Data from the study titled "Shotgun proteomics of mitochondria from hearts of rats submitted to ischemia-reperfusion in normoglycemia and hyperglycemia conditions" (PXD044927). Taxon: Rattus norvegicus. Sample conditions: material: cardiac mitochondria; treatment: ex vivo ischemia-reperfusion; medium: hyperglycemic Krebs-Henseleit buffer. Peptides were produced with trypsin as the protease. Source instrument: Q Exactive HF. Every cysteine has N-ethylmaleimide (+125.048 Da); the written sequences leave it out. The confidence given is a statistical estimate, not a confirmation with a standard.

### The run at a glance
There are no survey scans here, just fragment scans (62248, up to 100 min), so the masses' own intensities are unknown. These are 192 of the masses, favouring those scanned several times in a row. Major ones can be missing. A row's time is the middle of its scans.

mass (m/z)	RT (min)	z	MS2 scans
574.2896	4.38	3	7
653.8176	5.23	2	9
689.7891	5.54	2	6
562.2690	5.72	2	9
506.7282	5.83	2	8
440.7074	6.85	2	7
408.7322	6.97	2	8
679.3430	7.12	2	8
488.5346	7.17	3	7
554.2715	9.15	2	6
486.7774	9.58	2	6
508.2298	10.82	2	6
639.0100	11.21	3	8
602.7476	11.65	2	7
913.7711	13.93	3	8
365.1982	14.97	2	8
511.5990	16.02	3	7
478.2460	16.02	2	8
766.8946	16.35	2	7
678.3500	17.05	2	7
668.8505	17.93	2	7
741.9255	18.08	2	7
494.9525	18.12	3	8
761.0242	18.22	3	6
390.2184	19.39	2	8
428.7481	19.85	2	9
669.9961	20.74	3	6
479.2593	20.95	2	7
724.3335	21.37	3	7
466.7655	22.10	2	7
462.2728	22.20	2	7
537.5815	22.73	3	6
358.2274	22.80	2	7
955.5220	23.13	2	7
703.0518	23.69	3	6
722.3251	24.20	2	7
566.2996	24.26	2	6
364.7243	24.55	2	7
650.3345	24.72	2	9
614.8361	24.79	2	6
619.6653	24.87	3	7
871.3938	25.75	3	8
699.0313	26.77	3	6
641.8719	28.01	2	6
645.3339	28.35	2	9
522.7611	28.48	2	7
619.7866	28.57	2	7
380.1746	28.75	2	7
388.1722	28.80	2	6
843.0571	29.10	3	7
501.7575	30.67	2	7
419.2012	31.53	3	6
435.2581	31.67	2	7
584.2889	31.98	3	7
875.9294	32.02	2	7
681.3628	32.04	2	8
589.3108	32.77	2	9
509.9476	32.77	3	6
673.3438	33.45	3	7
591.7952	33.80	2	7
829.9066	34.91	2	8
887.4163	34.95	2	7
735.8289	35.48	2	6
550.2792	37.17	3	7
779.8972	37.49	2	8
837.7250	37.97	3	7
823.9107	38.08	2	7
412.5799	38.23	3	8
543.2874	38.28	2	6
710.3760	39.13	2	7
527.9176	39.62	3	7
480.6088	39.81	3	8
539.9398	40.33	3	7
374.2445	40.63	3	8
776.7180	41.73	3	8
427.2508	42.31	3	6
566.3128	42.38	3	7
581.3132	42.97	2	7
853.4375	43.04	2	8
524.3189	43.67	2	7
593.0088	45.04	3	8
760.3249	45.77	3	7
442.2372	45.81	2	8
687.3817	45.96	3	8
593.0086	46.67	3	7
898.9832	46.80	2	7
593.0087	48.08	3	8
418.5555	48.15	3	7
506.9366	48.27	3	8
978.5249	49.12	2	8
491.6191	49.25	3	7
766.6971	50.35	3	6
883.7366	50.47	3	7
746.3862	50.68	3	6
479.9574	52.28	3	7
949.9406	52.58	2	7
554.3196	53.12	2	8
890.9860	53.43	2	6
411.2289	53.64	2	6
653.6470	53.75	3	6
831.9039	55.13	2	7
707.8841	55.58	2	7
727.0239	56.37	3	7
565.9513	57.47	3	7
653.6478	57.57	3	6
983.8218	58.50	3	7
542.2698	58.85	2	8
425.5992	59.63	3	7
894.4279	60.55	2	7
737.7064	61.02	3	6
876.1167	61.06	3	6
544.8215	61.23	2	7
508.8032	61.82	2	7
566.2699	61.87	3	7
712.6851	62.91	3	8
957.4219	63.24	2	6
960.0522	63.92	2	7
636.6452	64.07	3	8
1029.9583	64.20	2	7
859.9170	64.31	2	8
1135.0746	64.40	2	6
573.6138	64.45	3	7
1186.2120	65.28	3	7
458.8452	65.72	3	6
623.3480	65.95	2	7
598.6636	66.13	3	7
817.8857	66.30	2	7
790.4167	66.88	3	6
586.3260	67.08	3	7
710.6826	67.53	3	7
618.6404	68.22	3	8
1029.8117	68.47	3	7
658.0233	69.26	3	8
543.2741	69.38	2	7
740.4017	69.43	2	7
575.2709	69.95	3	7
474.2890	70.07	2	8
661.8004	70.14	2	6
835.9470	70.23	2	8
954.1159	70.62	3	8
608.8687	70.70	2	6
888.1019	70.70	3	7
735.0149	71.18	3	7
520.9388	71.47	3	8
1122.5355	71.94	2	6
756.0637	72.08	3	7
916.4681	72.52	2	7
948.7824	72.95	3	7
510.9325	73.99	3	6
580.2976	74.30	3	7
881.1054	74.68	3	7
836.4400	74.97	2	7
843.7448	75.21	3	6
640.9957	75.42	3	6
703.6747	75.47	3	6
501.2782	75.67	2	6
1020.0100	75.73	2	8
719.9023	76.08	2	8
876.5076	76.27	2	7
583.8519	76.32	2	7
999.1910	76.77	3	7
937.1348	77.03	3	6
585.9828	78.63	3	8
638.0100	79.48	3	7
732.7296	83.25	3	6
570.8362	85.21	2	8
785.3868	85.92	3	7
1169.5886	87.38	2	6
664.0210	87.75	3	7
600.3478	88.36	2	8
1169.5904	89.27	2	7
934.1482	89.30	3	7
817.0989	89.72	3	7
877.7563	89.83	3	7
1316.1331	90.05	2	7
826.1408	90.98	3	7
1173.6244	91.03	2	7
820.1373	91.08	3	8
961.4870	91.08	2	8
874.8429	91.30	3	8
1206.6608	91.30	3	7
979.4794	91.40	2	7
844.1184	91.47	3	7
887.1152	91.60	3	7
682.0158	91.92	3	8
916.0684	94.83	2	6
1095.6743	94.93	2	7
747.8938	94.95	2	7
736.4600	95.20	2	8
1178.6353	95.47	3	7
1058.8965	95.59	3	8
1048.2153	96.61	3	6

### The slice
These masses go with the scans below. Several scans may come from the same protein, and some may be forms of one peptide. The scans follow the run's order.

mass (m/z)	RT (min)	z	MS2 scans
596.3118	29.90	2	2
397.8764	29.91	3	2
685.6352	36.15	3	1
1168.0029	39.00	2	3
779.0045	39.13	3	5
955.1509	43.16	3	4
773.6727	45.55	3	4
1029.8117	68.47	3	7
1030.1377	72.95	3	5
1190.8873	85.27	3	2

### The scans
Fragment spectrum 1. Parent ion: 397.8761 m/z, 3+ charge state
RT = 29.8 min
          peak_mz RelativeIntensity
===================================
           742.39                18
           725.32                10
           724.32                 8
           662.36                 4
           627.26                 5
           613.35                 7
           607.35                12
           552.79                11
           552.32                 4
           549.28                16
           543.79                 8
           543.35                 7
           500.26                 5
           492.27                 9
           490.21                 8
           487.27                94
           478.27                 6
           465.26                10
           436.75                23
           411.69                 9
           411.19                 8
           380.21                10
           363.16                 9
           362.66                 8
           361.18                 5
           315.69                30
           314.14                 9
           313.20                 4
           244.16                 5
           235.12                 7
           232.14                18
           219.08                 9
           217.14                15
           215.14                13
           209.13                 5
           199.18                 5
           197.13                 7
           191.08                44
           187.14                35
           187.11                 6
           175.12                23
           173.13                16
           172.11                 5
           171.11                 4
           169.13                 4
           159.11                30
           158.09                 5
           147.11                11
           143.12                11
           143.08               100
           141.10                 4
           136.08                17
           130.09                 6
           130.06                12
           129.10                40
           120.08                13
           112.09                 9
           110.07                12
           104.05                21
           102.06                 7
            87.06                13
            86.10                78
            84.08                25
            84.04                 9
Proposed peptide: SMTLEIREGR
Probability correct: 0.99
Marked peaks: 84.04 = Imm-E-H2O, 86.10 = Imm-L/I, 102.06 = Imm-E, 104.05 = Imm-M, 112.09 = Imm-R-NH3, 158.09 = y1-NH3, 175.12 = y1, 187.14 = int. TL-CO, 191.08 = a2, 197.13 = int. TL-H2O, 215.14 = int. TL, 219.08 = b2, 232.14 = y2, 315.69 = y5 2+, 361.18 = y3, 380.21 = y6 2+, 436.75 = y7 2+, 478.27 = y8-H2O 2+, 487.27 = y8 2+, 500.26 = y4-NH3, 543.79 = y9-H2O 2+, 552.79 = y9 2+, 742.39 = y6-NH3

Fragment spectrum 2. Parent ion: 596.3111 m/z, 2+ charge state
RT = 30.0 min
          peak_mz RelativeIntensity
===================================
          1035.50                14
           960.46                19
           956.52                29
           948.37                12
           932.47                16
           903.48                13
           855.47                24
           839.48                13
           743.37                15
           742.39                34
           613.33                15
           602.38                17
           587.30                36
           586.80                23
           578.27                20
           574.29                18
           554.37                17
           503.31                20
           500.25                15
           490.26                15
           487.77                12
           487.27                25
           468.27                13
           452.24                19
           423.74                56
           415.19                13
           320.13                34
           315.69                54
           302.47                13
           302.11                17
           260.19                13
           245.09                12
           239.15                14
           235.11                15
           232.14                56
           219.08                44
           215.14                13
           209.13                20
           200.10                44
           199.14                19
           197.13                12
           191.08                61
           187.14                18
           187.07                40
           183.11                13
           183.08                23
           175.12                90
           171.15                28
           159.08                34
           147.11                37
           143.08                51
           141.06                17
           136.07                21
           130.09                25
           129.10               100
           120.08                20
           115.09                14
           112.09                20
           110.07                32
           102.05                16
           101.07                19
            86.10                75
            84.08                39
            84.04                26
The same neutral mass as scan 1, in a different charge state and at about the same time. The peaks in common include that scan's b2, y1, y2, y5 2+ and y8 2+.
Proposed peptide: SMTLEIREGR
Probability correct: 0.99
Marked peaks: 84.04 = Imm-E-H2O, 86.10 = Imm-L/I, 102.05 = Imm-E, 112.09 = Imm-R-NH3, 175.12 = y1, 191.08 = a2, 219.08 = b2, 232.14 = y2, 302.11 = b3-H2O, 315.69 = y5 2+, 320.13 = b3, 415.19 = b4-H2O, 487.27 = y8 2+, 500.25 = y4-NH3, 587.30 = precursor-H2O 2+, 613.33 = y5-NH3, 742.39 = y6-NH3, 855.47 = y7-NH3, 956.52 = y8-NH3

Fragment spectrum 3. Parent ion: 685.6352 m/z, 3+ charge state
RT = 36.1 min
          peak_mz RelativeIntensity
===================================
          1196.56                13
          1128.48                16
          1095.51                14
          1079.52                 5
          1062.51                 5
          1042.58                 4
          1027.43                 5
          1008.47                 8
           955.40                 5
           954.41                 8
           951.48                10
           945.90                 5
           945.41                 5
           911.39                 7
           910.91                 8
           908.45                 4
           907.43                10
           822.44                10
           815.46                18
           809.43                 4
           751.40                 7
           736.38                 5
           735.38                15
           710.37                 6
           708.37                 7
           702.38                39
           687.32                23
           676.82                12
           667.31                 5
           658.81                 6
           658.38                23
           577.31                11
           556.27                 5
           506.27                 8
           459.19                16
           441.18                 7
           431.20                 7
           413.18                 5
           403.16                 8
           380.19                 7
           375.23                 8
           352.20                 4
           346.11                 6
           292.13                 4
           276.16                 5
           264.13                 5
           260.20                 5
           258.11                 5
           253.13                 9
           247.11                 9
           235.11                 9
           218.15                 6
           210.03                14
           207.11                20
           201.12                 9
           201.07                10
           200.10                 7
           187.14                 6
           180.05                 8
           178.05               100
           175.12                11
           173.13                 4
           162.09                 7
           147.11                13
Proposed peptide: FSCTSAHTSTGDGTAMVTR
Probability correct: 0.99
Marked peaks: 175.12 = y1, 207.11 = a2, 235.11 = b2, 276.16 = y2, 375.23 = y3, 506.27 = y4, 577.31 = y5, 667.31 = y13 2+, 735.38 = y7, 907.43 = y9, 910.91 = y17 2+, 945.41 = y18-H2O 2+, 945.90 = y18-NH3 2+, 954.41 = y18 2+, 1008.47 = y10, 1095.51 = y11, 1196.56 = y12

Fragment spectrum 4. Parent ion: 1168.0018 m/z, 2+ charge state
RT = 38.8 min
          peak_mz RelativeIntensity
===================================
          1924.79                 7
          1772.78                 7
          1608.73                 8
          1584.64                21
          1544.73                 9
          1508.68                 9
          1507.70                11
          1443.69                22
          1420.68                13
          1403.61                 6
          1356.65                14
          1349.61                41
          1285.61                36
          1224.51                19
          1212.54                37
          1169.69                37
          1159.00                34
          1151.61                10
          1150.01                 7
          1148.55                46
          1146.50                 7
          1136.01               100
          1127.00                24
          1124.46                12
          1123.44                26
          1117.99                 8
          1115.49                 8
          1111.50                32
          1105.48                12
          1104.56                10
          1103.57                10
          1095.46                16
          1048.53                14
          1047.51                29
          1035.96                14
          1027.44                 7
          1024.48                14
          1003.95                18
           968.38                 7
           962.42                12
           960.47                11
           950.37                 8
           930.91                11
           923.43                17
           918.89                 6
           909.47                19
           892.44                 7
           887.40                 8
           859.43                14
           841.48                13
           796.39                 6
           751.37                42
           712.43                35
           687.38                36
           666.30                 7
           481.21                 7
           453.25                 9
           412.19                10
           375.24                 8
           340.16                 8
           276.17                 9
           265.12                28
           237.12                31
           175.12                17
Relative to scan 3, this peptide measures about 280.11 Da heavier. The peaks in common include scan 3's y1, y2 and y3.
Proposed peptide: TYFSCTSAHTSTGDGTAM[Oxidation]VTR
Probability correct: 0.99
Marked peaks: 175.12 = y1, 237.12 = a2, 265.12 = b2, 276.17 = y2, 375.24 = y3, 412.19 = b3, 481.21 = b4-H2O, 666.30 = y13-H2O 2+, 687.38 = y7-CH4SO, 751.37 = y7, 859.43 = y9-CH4SO, 918.89 = y17 2+, 923.43 = y9, 960.47 = y10-CH4SO, 962.42 = y18 2+, 968.38 = b8-H2O, 1003.95 = y19-CH4SO 2+, 1024.48 = y10, 1027.44 = y19-NH3 2+, 1035.96 = y19 2+, 1047.51 = y11-CH4SO, 1095.46 = a9, 1111.50 = y11, 1123.44 = b9, 1136.01 = precursor-CH4SO 2+, 1148.55 = y12-CH4SO, 1159.00 = precursor-H2O 2+, 1212.54 = y12, 1224.51 = b10, 1285.61 = y13-CH4SO, 1349.61 = y13, 1356.65 = y14-CH4SO, 1403.61 = y14-NH3, 1443.69 = y15-CH4SO, 1507.70 = y15, 1544.73 = y16-CH4SO, 1584.64 = b14, 1608.73 = y16, 1772.78 = y17-CH4SO

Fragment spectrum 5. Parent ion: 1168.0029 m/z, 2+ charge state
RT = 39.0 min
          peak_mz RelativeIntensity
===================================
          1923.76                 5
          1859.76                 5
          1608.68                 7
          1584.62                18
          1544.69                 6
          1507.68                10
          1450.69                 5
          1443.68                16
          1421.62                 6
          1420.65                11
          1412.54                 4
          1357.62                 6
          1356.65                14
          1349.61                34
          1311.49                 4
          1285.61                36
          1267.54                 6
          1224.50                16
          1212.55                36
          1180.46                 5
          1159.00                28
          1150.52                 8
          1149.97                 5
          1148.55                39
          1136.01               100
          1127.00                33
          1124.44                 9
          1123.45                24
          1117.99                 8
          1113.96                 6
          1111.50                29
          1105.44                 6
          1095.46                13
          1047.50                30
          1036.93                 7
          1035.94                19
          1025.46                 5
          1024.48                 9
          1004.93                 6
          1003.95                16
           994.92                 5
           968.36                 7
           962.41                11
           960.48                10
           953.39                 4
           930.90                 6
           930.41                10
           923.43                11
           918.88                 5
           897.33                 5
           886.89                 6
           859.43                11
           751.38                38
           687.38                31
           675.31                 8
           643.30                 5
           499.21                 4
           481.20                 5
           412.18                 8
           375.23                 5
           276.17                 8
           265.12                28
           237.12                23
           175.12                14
Same precursor as scan 4 and at about the same time. The peaks in common include that scan's y10, y11, y12, y13, y15, y17 2+, y18 2+ and y19 2+.
Proposed peptide: TYFSCTSAHTSTGDGTAM[Oxidation]VTR
Probability correct: 0.99
Marked peaks: 175.12 = y1, 237.12 = a2, 265.12 = b2, 276.17 = y2, 375.23 = y3, 412.18 = b3, 481.20 = b4-H2O, 499.21 = b4, 675.31 = y13 2+, 687.38 = y7-CH4SO, 751.38 = y7, 918.88 = y17 2+, 923.43 = y9, 930.41 = y18-CH4SO 2+, 962.41 = y18 2+, 1003.95 = y19-CH4SO 2+, 1024.48 = y10, 1035.94 = y19 2+, 1047.50 = y11-CH4SO, 1095.46 = a9, 1105.44 = b9-H2O, 1111.50 = y11, 1123.45 = b9, 1136.01 = precursor-CH4SO 2+, 1148.55 = y12-CH4SO, 1159.00 = precursor-H2O 2+, 1212.55 = y12, 1224.50 = b10, 1285.61 = y13-CH4SO, 1349.61 = y13, 1356.65 = y14-CH4SO, 1420.65 = y14, 1443.68 = y15-CH4SO, 1507.68 = y15, 1584.62 = b14

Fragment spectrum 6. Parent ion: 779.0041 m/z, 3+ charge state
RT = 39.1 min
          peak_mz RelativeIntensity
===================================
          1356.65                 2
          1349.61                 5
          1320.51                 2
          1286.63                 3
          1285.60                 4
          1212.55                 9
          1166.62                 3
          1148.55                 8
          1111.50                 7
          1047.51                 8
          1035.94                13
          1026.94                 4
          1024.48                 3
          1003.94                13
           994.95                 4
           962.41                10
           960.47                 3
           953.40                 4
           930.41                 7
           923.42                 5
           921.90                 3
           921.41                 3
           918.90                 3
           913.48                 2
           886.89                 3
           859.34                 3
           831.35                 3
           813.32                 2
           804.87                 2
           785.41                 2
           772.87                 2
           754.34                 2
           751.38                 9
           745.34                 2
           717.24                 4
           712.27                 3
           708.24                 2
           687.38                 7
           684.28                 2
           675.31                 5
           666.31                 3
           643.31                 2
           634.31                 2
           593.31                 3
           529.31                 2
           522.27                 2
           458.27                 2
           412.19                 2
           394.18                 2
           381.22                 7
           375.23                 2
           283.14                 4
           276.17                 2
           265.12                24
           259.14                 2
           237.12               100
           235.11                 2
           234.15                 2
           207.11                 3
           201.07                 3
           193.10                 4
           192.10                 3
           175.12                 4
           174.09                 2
The same neutral mass as scan 5, in a different charge state and at about the same time. Recurring here: scan 5's y10, y11, y12, y13, y13 2+, y17 2+, y18 2+ and y19 2+.
Proposed peptide: TYFSCTSAHTSTGDGTAM[Oxidation]VTR
Probability correct: 0.99
Marked peaks: 175.12 = y1, 207.11 = int. FS-CO, 235.11 = int. FS, 237.12 = a2, 259.14 = y2-NH3, 265.12 = b2, 276.17 = y2, 375.23 = y3, 394.18 = b3-H2O, 412.19 = b3, 458.27 = y4-CH4SO, 522.27 = y4, 529.31 = y5-CH4SO, 593.31 = y5, 643.31 = y13-CH4SO 2+, 666.31 = y13-H2O 2+, 675.31 = y13 2+, 687.38 = y7-CH4SO, 745.34 = y15-H2O 2+, 751.38 = y7, 754.34 = y15 2+, 804.87 = y16 2+, 886.89 = y17-CH4SO 2+, 918.90 = y17 2+, 923.42 = y9, 930.41 = y18-CH4SO 2+, 953.40 = y18-H2O 2+, 960.47 = y10-CH4SO, 962.41 = y18 2+, 1003.94 = y19-CH4SO 2+, 1024.48 = y10, 1026.94 = y19-H2O 2+, 1035.94 = y19 2+, 1047.51 = y11-CH4SO, 1111.50 = y11, 1148.55 = y12-CH4SO, 1212.55 = y12, 1285.60 = y13-CH4SO, 1349.61 = y13, 1356.65 = y14-CH4SO

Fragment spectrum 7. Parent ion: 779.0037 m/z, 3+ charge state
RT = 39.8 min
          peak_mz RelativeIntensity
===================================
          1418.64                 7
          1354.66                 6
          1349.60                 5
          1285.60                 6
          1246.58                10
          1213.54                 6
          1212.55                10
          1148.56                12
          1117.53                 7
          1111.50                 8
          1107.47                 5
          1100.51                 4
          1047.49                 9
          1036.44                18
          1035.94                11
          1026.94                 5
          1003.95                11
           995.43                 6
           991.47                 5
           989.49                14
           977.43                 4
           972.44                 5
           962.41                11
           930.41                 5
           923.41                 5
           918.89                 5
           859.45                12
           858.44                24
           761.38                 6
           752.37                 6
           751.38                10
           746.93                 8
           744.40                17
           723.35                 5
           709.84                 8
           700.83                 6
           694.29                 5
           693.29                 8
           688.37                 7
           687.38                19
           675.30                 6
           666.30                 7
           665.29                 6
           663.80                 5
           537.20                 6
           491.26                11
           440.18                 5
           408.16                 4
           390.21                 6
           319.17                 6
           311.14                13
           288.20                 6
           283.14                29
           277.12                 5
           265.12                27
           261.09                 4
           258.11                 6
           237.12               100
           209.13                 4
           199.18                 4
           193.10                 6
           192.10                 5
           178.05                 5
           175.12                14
Same neutral mass as scan 4, at another charge. Recurring here: that scan's y7, y9, y11, y12, y13, y17 2+, y18 2+ and y19 2+.
Proposed peptide: TYFSCTSAHTSTGDGTAM[Oxidation]VTR
Probability correct: 0.90
Marked peaks: 175.12 = y1, 237.12 = a2, 265.12 = b2, 666.30 = y13-H2O 2+, 675.30 = y13 2+, 751.38 = y7, 918.89 = y17 2+, 923.41 = y9, 930.41 = y18-CH4SO 2+, 962.41 = y18 2+, 1026.94 = y19-H2O 2+, 1035.94 = y19 2+, 1036.44 = y19 2+ isotope, 1111.50 = y11, 1212.55 = y12, 1349.60 = y13

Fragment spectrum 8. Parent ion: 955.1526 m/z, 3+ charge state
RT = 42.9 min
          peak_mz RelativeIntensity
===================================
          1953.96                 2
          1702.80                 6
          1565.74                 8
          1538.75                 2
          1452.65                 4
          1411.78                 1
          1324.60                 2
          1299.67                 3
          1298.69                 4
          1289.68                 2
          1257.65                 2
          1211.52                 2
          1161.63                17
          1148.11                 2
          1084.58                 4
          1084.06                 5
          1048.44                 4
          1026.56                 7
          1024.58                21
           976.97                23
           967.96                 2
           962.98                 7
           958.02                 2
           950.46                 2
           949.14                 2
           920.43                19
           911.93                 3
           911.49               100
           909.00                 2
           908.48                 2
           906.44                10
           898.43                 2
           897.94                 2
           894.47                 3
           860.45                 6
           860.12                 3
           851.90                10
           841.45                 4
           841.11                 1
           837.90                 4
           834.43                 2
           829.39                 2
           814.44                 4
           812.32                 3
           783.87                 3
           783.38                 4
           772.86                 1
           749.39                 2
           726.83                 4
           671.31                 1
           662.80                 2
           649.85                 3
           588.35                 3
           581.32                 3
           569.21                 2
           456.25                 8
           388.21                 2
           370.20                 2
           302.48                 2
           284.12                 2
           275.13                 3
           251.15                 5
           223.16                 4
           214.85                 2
Proposed peptide: GCGPEKDHVYLQLHHLPPEQLATR
Probability correct: 0.99
Marked peaks: 223.16 = int. LH-CO, 251.15 = int. LH, 275.13 = int. HH, 284.12 = int. GPE, 388.21 = int. LHH, 456.25 = y8 2+, 569.21 = b5, 581.32 = y10 2+, 588.35 = y5, 649.85 = y11 2+, 662.80 = b11 2+, 726.83 = b12 2+, 783.38 = b13 2+, 812.32 = b7, 814.44 = y7, 841.11 = y21 3+, 841.45 = y21 3+ isotope, 851.90 = b14 2+, 860.12 = y22 3+, 860.45 = y22 3+ isotope, 894.47 = y8-NH3, 911.49 = y8, 911.93 = b15-NH3 2+, 920.43 = b15 2+, 949.14 = precursor-H2O 3+, 958.02 = y16 2+, 967.96 = b16-H2O 2+, 976.97 = b16 2+, 1024.58 = y9, 1026.56 = y17 2+, 1048.44 = b9, 1084.06 = y18 2+, 1148.11 = y19 2+, 1161.63 = y10, 1211.52 = b10, 1289.68 = y22 2+, 1298.69 = y11, 1324.60 = b11, 1411.78 = y12, 1452.65 = b12, 1565.74 = b13, 1702.80 = b14

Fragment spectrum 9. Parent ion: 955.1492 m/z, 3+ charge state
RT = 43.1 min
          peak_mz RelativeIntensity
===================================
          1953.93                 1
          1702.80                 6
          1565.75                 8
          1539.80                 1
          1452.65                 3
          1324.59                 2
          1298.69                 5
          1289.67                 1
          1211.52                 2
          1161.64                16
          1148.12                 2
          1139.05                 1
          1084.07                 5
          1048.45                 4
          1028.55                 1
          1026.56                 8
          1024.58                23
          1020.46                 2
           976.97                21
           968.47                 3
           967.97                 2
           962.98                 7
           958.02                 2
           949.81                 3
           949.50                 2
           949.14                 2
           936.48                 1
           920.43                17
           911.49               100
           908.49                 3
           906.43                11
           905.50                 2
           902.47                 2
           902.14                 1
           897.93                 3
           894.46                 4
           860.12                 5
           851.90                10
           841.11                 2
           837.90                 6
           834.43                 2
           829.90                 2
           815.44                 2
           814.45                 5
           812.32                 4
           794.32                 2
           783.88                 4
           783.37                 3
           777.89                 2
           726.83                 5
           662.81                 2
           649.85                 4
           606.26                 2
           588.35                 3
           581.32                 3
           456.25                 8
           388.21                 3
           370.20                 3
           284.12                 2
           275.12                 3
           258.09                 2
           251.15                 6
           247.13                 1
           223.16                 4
The same precursor as scan 8 and at about the same time. Recurring here: scan 8's y11 2+, y16 2+, y17 2+, y18 2+, y19 2+, y21 3+, y22 2+ and y22 3+.
Proposed peptide: GCGPEKDHVYLQLHHLPPEQLATR
Probability correct: 0.99
Marked peaks: 223.16 = int. LH-CO, 247.13 = int. HH-CO, 251.15 = int. LH, 258.09 = a2, 275.12 = int. HH, 284.12 = int. GPE, 388.21 = int. LHH, 456.25 = y8 2+, 581.32 = y10 2+, 588.35 = y5, 606.26 = b10 2+, 649.85 = y11 2+, 662.81 = b11 2+, 726.83 = b12 2+, 783.37 = b13 2+, 783.88 = b13 2+ isotope, 794.32 = b7-H2O, 812.32 = b7, 814.45 = y7, 841.11 = y21 3+, 851.90 = b14 2+, 860.12 = y22 3+, 894.46 = y8-NH3, 908.49 = y15 2+, 911.49 = y8, 920.43 = b15 2+, 949.14 = precursor-H2O 3+, 958.02 = y16 2+, 967.97 = b16-H2O 2+, 968.47 = b16-NH3 2+, 976.97 = b16 2+, 1020.46 = a9, 1024.58 = y9, 1026.56 = y17 2+, 1048.45 = b9, 1084.07 = y18 2+, 1148.12 = y19 2+, 1161.64 = y10, 1211.52 = b10, 1289.67 = y22 2+, 1298.69 = y11, 1324.59 = b11, 1452.65 = b12, 1565.75 = b13, 1702.80 = b14

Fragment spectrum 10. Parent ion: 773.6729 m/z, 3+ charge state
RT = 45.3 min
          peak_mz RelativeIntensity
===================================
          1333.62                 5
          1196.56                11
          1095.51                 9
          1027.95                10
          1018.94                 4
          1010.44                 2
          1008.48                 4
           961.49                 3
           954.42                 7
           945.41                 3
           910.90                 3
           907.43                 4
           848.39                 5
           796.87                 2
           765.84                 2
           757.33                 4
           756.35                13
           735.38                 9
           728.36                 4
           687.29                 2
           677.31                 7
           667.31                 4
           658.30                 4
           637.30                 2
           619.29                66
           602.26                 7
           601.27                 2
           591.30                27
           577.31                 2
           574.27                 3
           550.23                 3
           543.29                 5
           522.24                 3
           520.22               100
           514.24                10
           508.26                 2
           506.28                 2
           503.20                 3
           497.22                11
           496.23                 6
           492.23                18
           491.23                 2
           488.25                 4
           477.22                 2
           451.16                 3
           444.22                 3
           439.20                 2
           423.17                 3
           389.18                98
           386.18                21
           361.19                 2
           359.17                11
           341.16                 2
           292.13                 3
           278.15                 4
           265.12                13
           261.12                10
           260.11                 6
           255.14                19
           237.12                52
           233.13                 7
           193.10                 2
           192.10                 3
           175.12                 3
Relative to scan 4, this peptide measures about 15.99 Da lighter. Recurring here: scan 4's b2 and y1. Moved by the same mass: that scan's y7 to 735.38, y9 to 907.43, y10 to 1008.48, y11 to 1095.51, y12 to 1196.56.
Proposed peptide: TYFSCTSAHTSTGDGTAMVTR
Probability correct: 0.99
Marked peaks: 175.12 = y1, 237.12 = a2, 265.12 = b2, 496.23 = y10-NH3 2+, 506.28 = y4, 577.31 = y5, 658.30 = y13-H2O 2+, 667.31 = y13 2+, 735.38 = y7, 796.87 = y16 2+, 907.43 = y9, 910.90 = y17 2+, 945.41 = y18-H2O 2+, 954.42 = y18 2+, 1008.48 = y10, 1018.94 = y19-H2O 2+, 1027.95 = y19 2+, 1095.51 = y11, 1196.56 = y12, 1333.62 = y13

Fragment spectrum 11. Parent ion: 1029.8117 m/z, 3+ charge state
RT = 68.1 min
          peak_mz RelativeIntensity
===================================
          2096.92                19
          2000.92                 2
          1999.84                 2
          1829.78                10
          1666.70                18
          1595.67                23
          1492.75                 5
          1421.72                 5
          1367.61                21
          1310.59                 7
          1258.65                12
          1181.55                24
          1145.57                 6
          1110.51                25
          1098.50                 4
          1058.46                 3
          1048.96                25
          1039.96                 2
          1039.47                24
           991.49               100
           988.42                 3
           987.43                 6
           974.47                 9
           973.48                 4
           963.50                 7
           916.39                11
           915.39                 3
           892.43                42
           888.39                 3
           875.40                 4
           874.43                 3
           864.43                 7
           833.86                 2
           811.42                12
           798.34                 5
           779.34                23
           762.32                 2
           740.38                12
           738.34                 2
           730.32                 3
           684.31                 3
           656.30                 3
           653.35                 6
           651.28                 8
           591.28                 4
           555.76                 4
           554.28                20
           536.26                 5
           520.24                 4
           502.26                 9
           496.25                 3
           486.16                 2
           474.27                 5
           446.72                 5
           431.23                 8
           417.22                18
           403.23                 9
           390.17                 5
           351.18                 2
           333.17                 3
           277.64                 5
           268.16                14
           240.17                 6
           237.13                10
Proposed peptide: HVNGQDQIVPGLYACGEAACASVHGANR
Probability correct: 0.99
Marked peaks: 237.13 = b2, 268.16 = int. PGL, 277.64 = y5 2+, 333.17 = b3-H2O, 351.18 = b3, 390.17 = b7 2+, 417.22 = y4, 431.23 = int. PGLY, 446.72 = b8 2+, 486.16 = int. ACGE, 496.25 = b9 2+, 502.26 = int. PGLYA, 520.24 = y9 2+, 536.26 = b5, 554.28 = y5, 555.76 = y10 2+, 591.28 = y11 2+, 651.28 = b6, 653.35 = y6, 684.31 = y13 2+, 730.32 = int. PGLYAC, 740.38 = y7, 762.32 = b7-NH3, 779.34 = b7, 798.34 = y14 2+, 811.42 = y8, 833.86 = y15 2+, 864.43 = a8, 875.40 = b8-NH3, 892.43 = b8, 915.39 = y16 2+, 963.50 = a9, 973.48 = b9-H2O, 974.47 = b9-NH3, 991.49 = b9, 1039.47 = y9, 1039.96 = y19-H2O 2+, 1048.96 = y19 2+, 1098.50 = y20 2+, 1110.51 = y10, 1145.57 = b11, 1181.55 = y11, 1258.65 = b12, 1310.59 = y12, 1367.61 = y13, 1421.72 = b13, 1492.75 = b14, 1595.67 = y14, 1666.70 = y15, 2096.92 = y19

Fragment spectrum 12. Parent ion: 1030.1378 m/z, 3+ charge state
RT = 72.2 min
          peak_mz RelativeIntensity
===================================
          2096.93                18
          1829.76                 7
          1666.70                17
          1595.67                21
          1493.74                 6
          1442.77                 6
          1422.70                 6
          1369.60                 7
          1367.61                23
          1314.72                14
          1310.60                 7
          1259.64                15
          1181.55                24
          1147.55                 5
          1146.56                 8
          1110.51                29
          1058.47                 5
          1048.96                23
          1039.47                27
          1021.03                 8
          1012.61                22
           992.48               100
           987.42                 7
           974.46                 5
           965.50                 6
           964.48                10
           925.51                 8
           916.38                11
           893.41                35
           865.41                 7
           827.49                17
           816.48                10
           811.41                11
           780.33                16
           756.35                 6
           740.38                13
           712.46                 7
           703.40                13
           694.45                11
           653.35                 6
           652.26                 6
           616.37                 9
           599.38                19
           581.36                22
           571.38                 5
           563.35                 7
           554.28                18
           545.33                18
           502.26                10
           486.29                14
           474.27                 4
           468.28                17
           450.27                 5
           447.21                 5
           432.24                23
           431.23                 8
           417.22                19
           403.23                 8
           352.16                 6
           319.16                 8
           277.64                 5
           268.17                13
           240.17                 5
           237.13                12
Compared with scan 11, this peptide measures about 0.98 Da heavier. Shared peaks include that scan's y10, y11, y12, y13, y14, y15, y19 and y19 2+. Shifted by that mass, divided by the ion's charge: that scan's b3 to 352.16, b6 to 652.26, b7 to 780.33, b8 to 893.41, b8 2+ to 447.21.
Proposed peptide: HVN[Deamidated]GQDQIVPGLYACGEAACASVHGANR
Probability correct: 0.98
Marked peaks: 237.13 = b2, 268.17 = int. PGL, 277.64 = y5 2+, 352.16 = b3, 417.22 = y4, 431.23 = int. PGLY, 447.21 = b8 2+, 502.26 = int. PGLYA, 554.28 = y5, 652.26 = b6, 740.38 = y7, 780.33 = b7, 811.41 = y8, 865.41 = a8, 893.41 = b8, 964.48 = a9, 974.46 = b9-H2O, 992.48 = b9, 1039.47 = y9, 1048.96 = y19 2+, 1110.51 = y10, 1146.56 = b11, 1181.55 = y11, 1259.64 = b12, 1310.60 = y12, 1367.61 = y13, 1422.70 = b13, 1493.74 = b14, 1595.67 = y14, 1666.70 = y15, 1829.76 = y16, 2096.93 = y19

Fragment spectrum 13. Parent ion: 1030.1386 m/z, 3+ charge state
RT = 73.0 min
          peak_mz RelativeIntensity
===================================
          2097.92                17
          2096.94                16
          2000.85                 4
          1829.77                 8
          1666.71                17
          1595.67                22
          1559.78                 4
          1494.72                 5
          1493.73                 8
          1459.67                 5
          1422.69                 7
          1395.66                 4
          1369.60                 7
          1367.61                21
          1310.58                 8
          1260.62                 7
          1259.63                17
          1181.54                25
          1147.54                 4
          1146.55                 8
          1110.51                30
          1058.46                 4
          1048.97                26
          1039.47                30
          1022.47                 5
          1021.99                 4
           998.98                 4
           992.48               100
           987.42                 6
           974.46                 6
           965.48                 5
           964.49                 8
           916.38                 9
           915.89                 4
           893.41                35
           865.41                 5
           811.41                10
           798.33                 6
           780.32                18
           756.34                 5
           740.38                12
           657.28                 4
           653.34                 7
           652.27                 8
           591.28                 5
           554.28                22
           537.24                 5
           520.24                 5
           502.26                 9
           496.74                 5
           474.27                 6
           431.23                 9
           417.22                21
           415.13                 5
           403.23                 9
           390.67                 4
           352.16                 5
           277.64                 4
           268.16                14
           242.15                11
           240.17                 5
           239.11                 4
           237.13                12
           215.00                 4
Same precursor as scan 12. Shared peaks include that scan's y11, y12, y13, y14, y15, y16, y19 and y19 2+.
Proposed peptide: HVN[Deamidated]GQDQIVPGLYACGEAACASVHGANR
Probability correct: 0.98
Marked peaks: 237.13 = b2, 242.15 = int. QI, 268.16 = int. PGL, 277.64 = y5 2+, 352.16 = b3, 390.67 = b7 2+, 415.13 = int. CGE, 417.22 = y4, 431.23 = int. PGLY, 496.74 = b9 2+, 502.26 = int. PGLYA, 520.24 = y9 2+, 537.24 = b5, 554.28 = y5, 591.28 = y11 2+, 652.27 = b6, 653.34 = y6, 740.38 = y7, 780.32 = b7, 798.33 = y14 2+, 811.41 = y8, 865.41 = a8, 893.41 = b8, 964.49 = a9, 974.46 = b9-H2O, 992.48 = b9, 1039.47 = y9, 1048.97 = y19 2+, 1110.51 = y10, 1146.55 = b11, 1181.54 = y11, 1259.63 = b12, 1310.58 = y12, 1367.61 = y13, 1422.69 = b13, 1493.73 = b14, 1595.67 = y14, 1666.71 = y15, 1829.77 = y16, 2096.94 = y19

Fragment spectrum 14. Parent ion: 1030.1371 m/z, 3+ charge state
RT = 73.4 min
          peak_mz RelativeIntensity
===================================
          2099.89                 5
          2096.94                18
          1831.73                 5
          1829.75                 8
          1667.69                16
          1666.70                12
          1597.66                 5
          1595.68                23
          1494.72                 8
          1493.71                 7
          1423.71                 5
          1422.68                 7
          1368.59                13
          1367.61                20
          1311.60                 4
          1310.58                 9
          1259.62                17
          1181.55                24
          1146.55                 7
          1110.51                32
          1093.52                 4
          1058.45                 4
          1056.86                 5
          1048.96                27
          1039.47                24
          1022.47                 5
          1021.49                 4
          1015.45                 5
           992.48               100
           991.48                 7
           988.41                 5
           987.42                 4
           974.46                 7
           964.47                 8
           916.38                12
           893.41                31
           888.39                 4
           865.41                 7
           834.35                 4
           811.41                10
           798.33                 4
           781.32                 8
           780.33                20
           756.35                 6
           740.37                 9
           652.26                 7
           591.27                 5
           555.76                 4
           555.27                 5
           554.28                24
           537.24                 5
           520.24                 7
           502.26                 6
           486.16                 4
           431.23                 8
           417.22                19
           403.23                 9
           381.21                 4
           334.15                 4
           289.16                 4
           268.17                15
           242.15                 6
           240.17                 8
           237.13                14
Same precursor as scan 12. Shared peaks include scan 12's y11, y12, y13, y14, y15, y16, y19 and y19 2+.
Proposed peptide: HVN[Deamidated]GQDQIVPGLYACGEAACASVHGANR
Probability correct: 0.95
Marked peaks: 237.13 = b2, 242.15 = int. QI, 268.17 = int. PGL, 289.16 = y2, 334.15 = b3-H2O, 417.22 = y4, 431.23 = int. PGLY, 486.16 = int. ACGE, 502.26 = int. PGLYA, 520.24 = y9 2+, 537.24 = b5, 554.28 = y5, 555.76 = y10 2+, 591.27 = y11 2+, 652.26 = b6, 740.37 = y7, 780.33 = b7, 798.33 = y14 2+, 811.41 = y8, 865.41 = a8, 893.41 = b8, 974.46 = b9-H2O, 992.48 = b9, 1039.47 = y9, 1048.96 = y19 2+, 1110.51 = y10, 1146.55 = b11, 1181.55 = y11, 1259.62 = b12, 1310.58 = y12, 1367.61 = y13, 1422.68 = b13, 1493.71 = b14, 1494.72 = b14 isotope, 1595.68 = y14, 1666.70 = y15, 1667.69 = y15 isotope, 1829.75 = y16, 2096.94 = y19

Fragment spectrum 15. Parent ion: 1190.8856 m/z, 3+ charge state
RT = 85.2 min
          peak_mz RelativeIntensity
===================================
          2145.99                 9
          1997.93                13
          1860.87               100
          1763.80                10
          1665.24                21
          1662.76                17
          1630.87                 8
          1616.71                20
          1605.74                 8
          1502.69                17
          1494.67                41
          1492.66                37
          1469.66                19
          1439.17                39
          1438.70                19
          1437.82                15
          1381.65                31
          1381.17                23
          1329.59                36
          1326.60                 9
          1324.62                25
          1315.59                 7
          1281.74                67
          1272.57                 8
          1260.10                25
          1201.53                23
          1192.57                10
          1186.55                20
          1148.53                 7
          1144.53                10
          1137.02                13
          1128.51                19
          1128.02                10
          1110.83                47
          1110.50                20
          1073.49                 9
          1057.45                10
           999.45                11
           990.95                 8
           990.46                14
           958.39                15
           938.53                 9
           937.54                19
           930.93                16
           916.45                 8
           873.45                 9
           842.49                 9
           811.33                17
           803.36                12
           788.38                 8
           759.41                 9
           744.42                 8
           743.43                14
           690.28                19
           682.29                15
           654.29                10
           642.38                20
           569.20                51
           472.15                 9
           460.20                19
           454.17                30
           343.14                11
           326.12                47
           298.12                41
Proposed peptide: AGLPCQDLEFVQFHPTGIYGAGCLITEGCR
Probability correct: 0.99
Marked peaks: 298.12 = int. PC-CO, 326.12 = int. PC, 454.17 = int. PCQ, 460.20 = y3, 472.15 = int. CQD, 569.20 = int. PCQD, 682.29 = int. PCQDL, 690.28 = y5, 803.36 = y6, 811.33 = int. PCQDLE, 916.45 = y7, 930.93 = y16 2+, 990.46 = y17-H2O 2+, 990.95 = y17-NH3 2+, 999.45 = y17 2+, 1110.50 = y27 3+, 1110.83 = y27 3+ isotope, 1128.02 = y19-H2O 2+, 1128.51 = y19-NH3 2+, 1137.02 = y19 2+, 1144.53 = y8, 1186.55 = y20 2+, 1201.53 = y9, 1260.10 = y21 2+, 1272.57 = y10, 1315.59 = y22-H2O 2+, 1324.62 = y22 2+, 1329.59 = y11, 1381.17 = y23 2+, 1438.70 = y24 2+, 1492.66 = y12, 1502.69 = y25 2+, 1605.74 = y13, 1616.71 = y26 2+, 1662.76 = y14, 1665.24 = y27 2+, 1763.80 = y15, 1860.87 = y16, 1997.93 = y17
Likely also present: LLLADENGHVGGINLLTAGAMAGVPAASLVTPADVIK (3+, m/z 1190.31): 642.38 = y6, 743.43 = y7, 1281.74 = y13, 1437.82 = y15

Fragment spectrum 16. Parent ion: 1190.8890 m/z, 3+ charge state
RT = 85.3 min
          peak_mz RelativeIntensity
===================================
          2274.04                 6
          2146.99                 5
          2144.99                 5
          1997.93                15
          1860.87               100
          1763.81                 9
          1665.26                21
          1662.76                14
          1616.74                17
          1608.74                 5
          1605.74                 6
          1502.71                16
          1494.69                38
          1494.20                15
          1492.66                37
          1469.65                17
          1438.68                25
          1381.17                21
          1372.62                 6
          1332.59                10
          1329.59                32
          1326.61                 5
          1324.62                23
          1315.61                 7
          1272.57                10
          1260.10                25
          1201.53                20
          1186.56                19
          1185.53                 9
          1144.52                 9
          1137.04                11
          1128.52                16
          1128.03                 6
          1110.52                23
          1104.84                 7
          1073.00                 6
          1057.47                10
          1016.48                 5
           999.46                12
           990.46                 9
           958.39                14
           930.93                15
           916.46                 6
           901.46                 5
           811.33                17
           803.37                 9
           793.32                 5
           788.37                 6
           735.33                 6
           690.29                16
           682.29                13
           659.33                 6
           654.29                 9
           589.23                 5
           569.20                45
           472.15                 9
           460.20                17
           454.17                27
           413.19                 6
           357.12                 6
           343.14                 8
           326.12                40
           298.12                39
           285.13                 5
Same precursor as scan 15 and at about the same time. The peaks in common include scan 15's y21 2+, y22 2+, y23 2+, y24 2+, y25 2+, y26 2+, y27 2+ and y27 3+.
Proposed peptide: AGLPCQDLEFVQFHPTGIYGAGCLITEGCR
Probability correct: 0.99
Marked peaks: 285.13 = int. FH, 298.12 = int. PC-CO, 326.12 = int. PC, 357.12 = int. CQ, 413.19 = int. QFH, 454.17 = int. PCQ, 460.20 = y3, 472.15 = int. CQD, 569.20 = int. PCQD, 589.23 = y4, 682.29 = int. PCQDL, 690.29 = y5, 793.32 = b7-NH3, 803.37 = y6, 811.33 = int. PCQDLE, 916.46 = y7, 930.93 = y16 2+, 990.46 = y17-H2O 2+, 999.46 = y17 2+, 1073.00 = y18 2+, 1110.52 = y27 3+, 1128.03 = y19-H2O 2+, 1128.52 = y19-NH3 2+, 1137.04 = y19 2+, 1144.52 = y8, 1186.56 = y20 2+, 1201.53 = y9, 1260.10 = y21 2+, 1272.57 = y10, 1315.61 = y22-H2O 2+, 1324.62 = y22 2+, 1329.59 = y11, 1381.17 = y23 2+, 1438.68 = y24 2+, 1492.66 = y12, 1494.20 = y25-NH3 2+, 1494.69 = y25-NH3 2+ isotope, 1502.71 = y25 2+, 1605.74 = y13, 1616.74 = y26 2+, 1662.76 = y14, 1665.26 = y27 2+, 1763.81 = y15, 1860.87 = y16, 1997.93 = y17, 2144.99 = y18

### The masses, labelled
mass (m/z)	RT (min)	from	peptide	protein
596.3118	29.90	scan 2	SMTLEIREGR	Sdha
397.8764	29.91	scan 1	SMTLEIREGR	Sdha
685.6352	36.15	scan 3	FSCTSAHTSTGDGTAMVTR	Sdha
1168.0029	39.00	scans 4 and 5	TYFSCTSAHTSTGDGTAM[Oxidation]VTR	Sdha
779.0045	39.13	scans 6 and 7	TYFSCTSAHTSTGDGTAM[Oxidation]VTR	Sdha
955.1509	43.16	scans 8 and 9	GCGPEKDHVYLQLHHLPPEQLATR	Sdha
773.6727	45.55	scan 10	TYFSCTSAHTSTGDGTAMVTR	Sdha
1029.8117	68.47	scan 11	HVNGQDQIVPGLYACGEAACASVHGANR	Sdha
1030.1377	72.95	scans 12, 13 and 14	HVN[Deamidated]GQDQIVPGLYACGEAACASVHGANR	Sdha
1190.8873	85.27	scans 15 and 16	AGLPCQDLEFVQFHPTGIYGAGCLITEGCR	Sdha

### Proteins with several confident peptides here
- Scans 1, 2, 3, 4, 5, 6, 7, 8, 9, 10, 11, 12, 13, 14, 15 and 16: 6 peptides of Succinate dehydrogenase [ubiquinone] flavoprotein subunit, mitochondrial (Sdha, Q920L2). These scans cover residues 254-304, 338-371 and 416-443 of its 656 residues.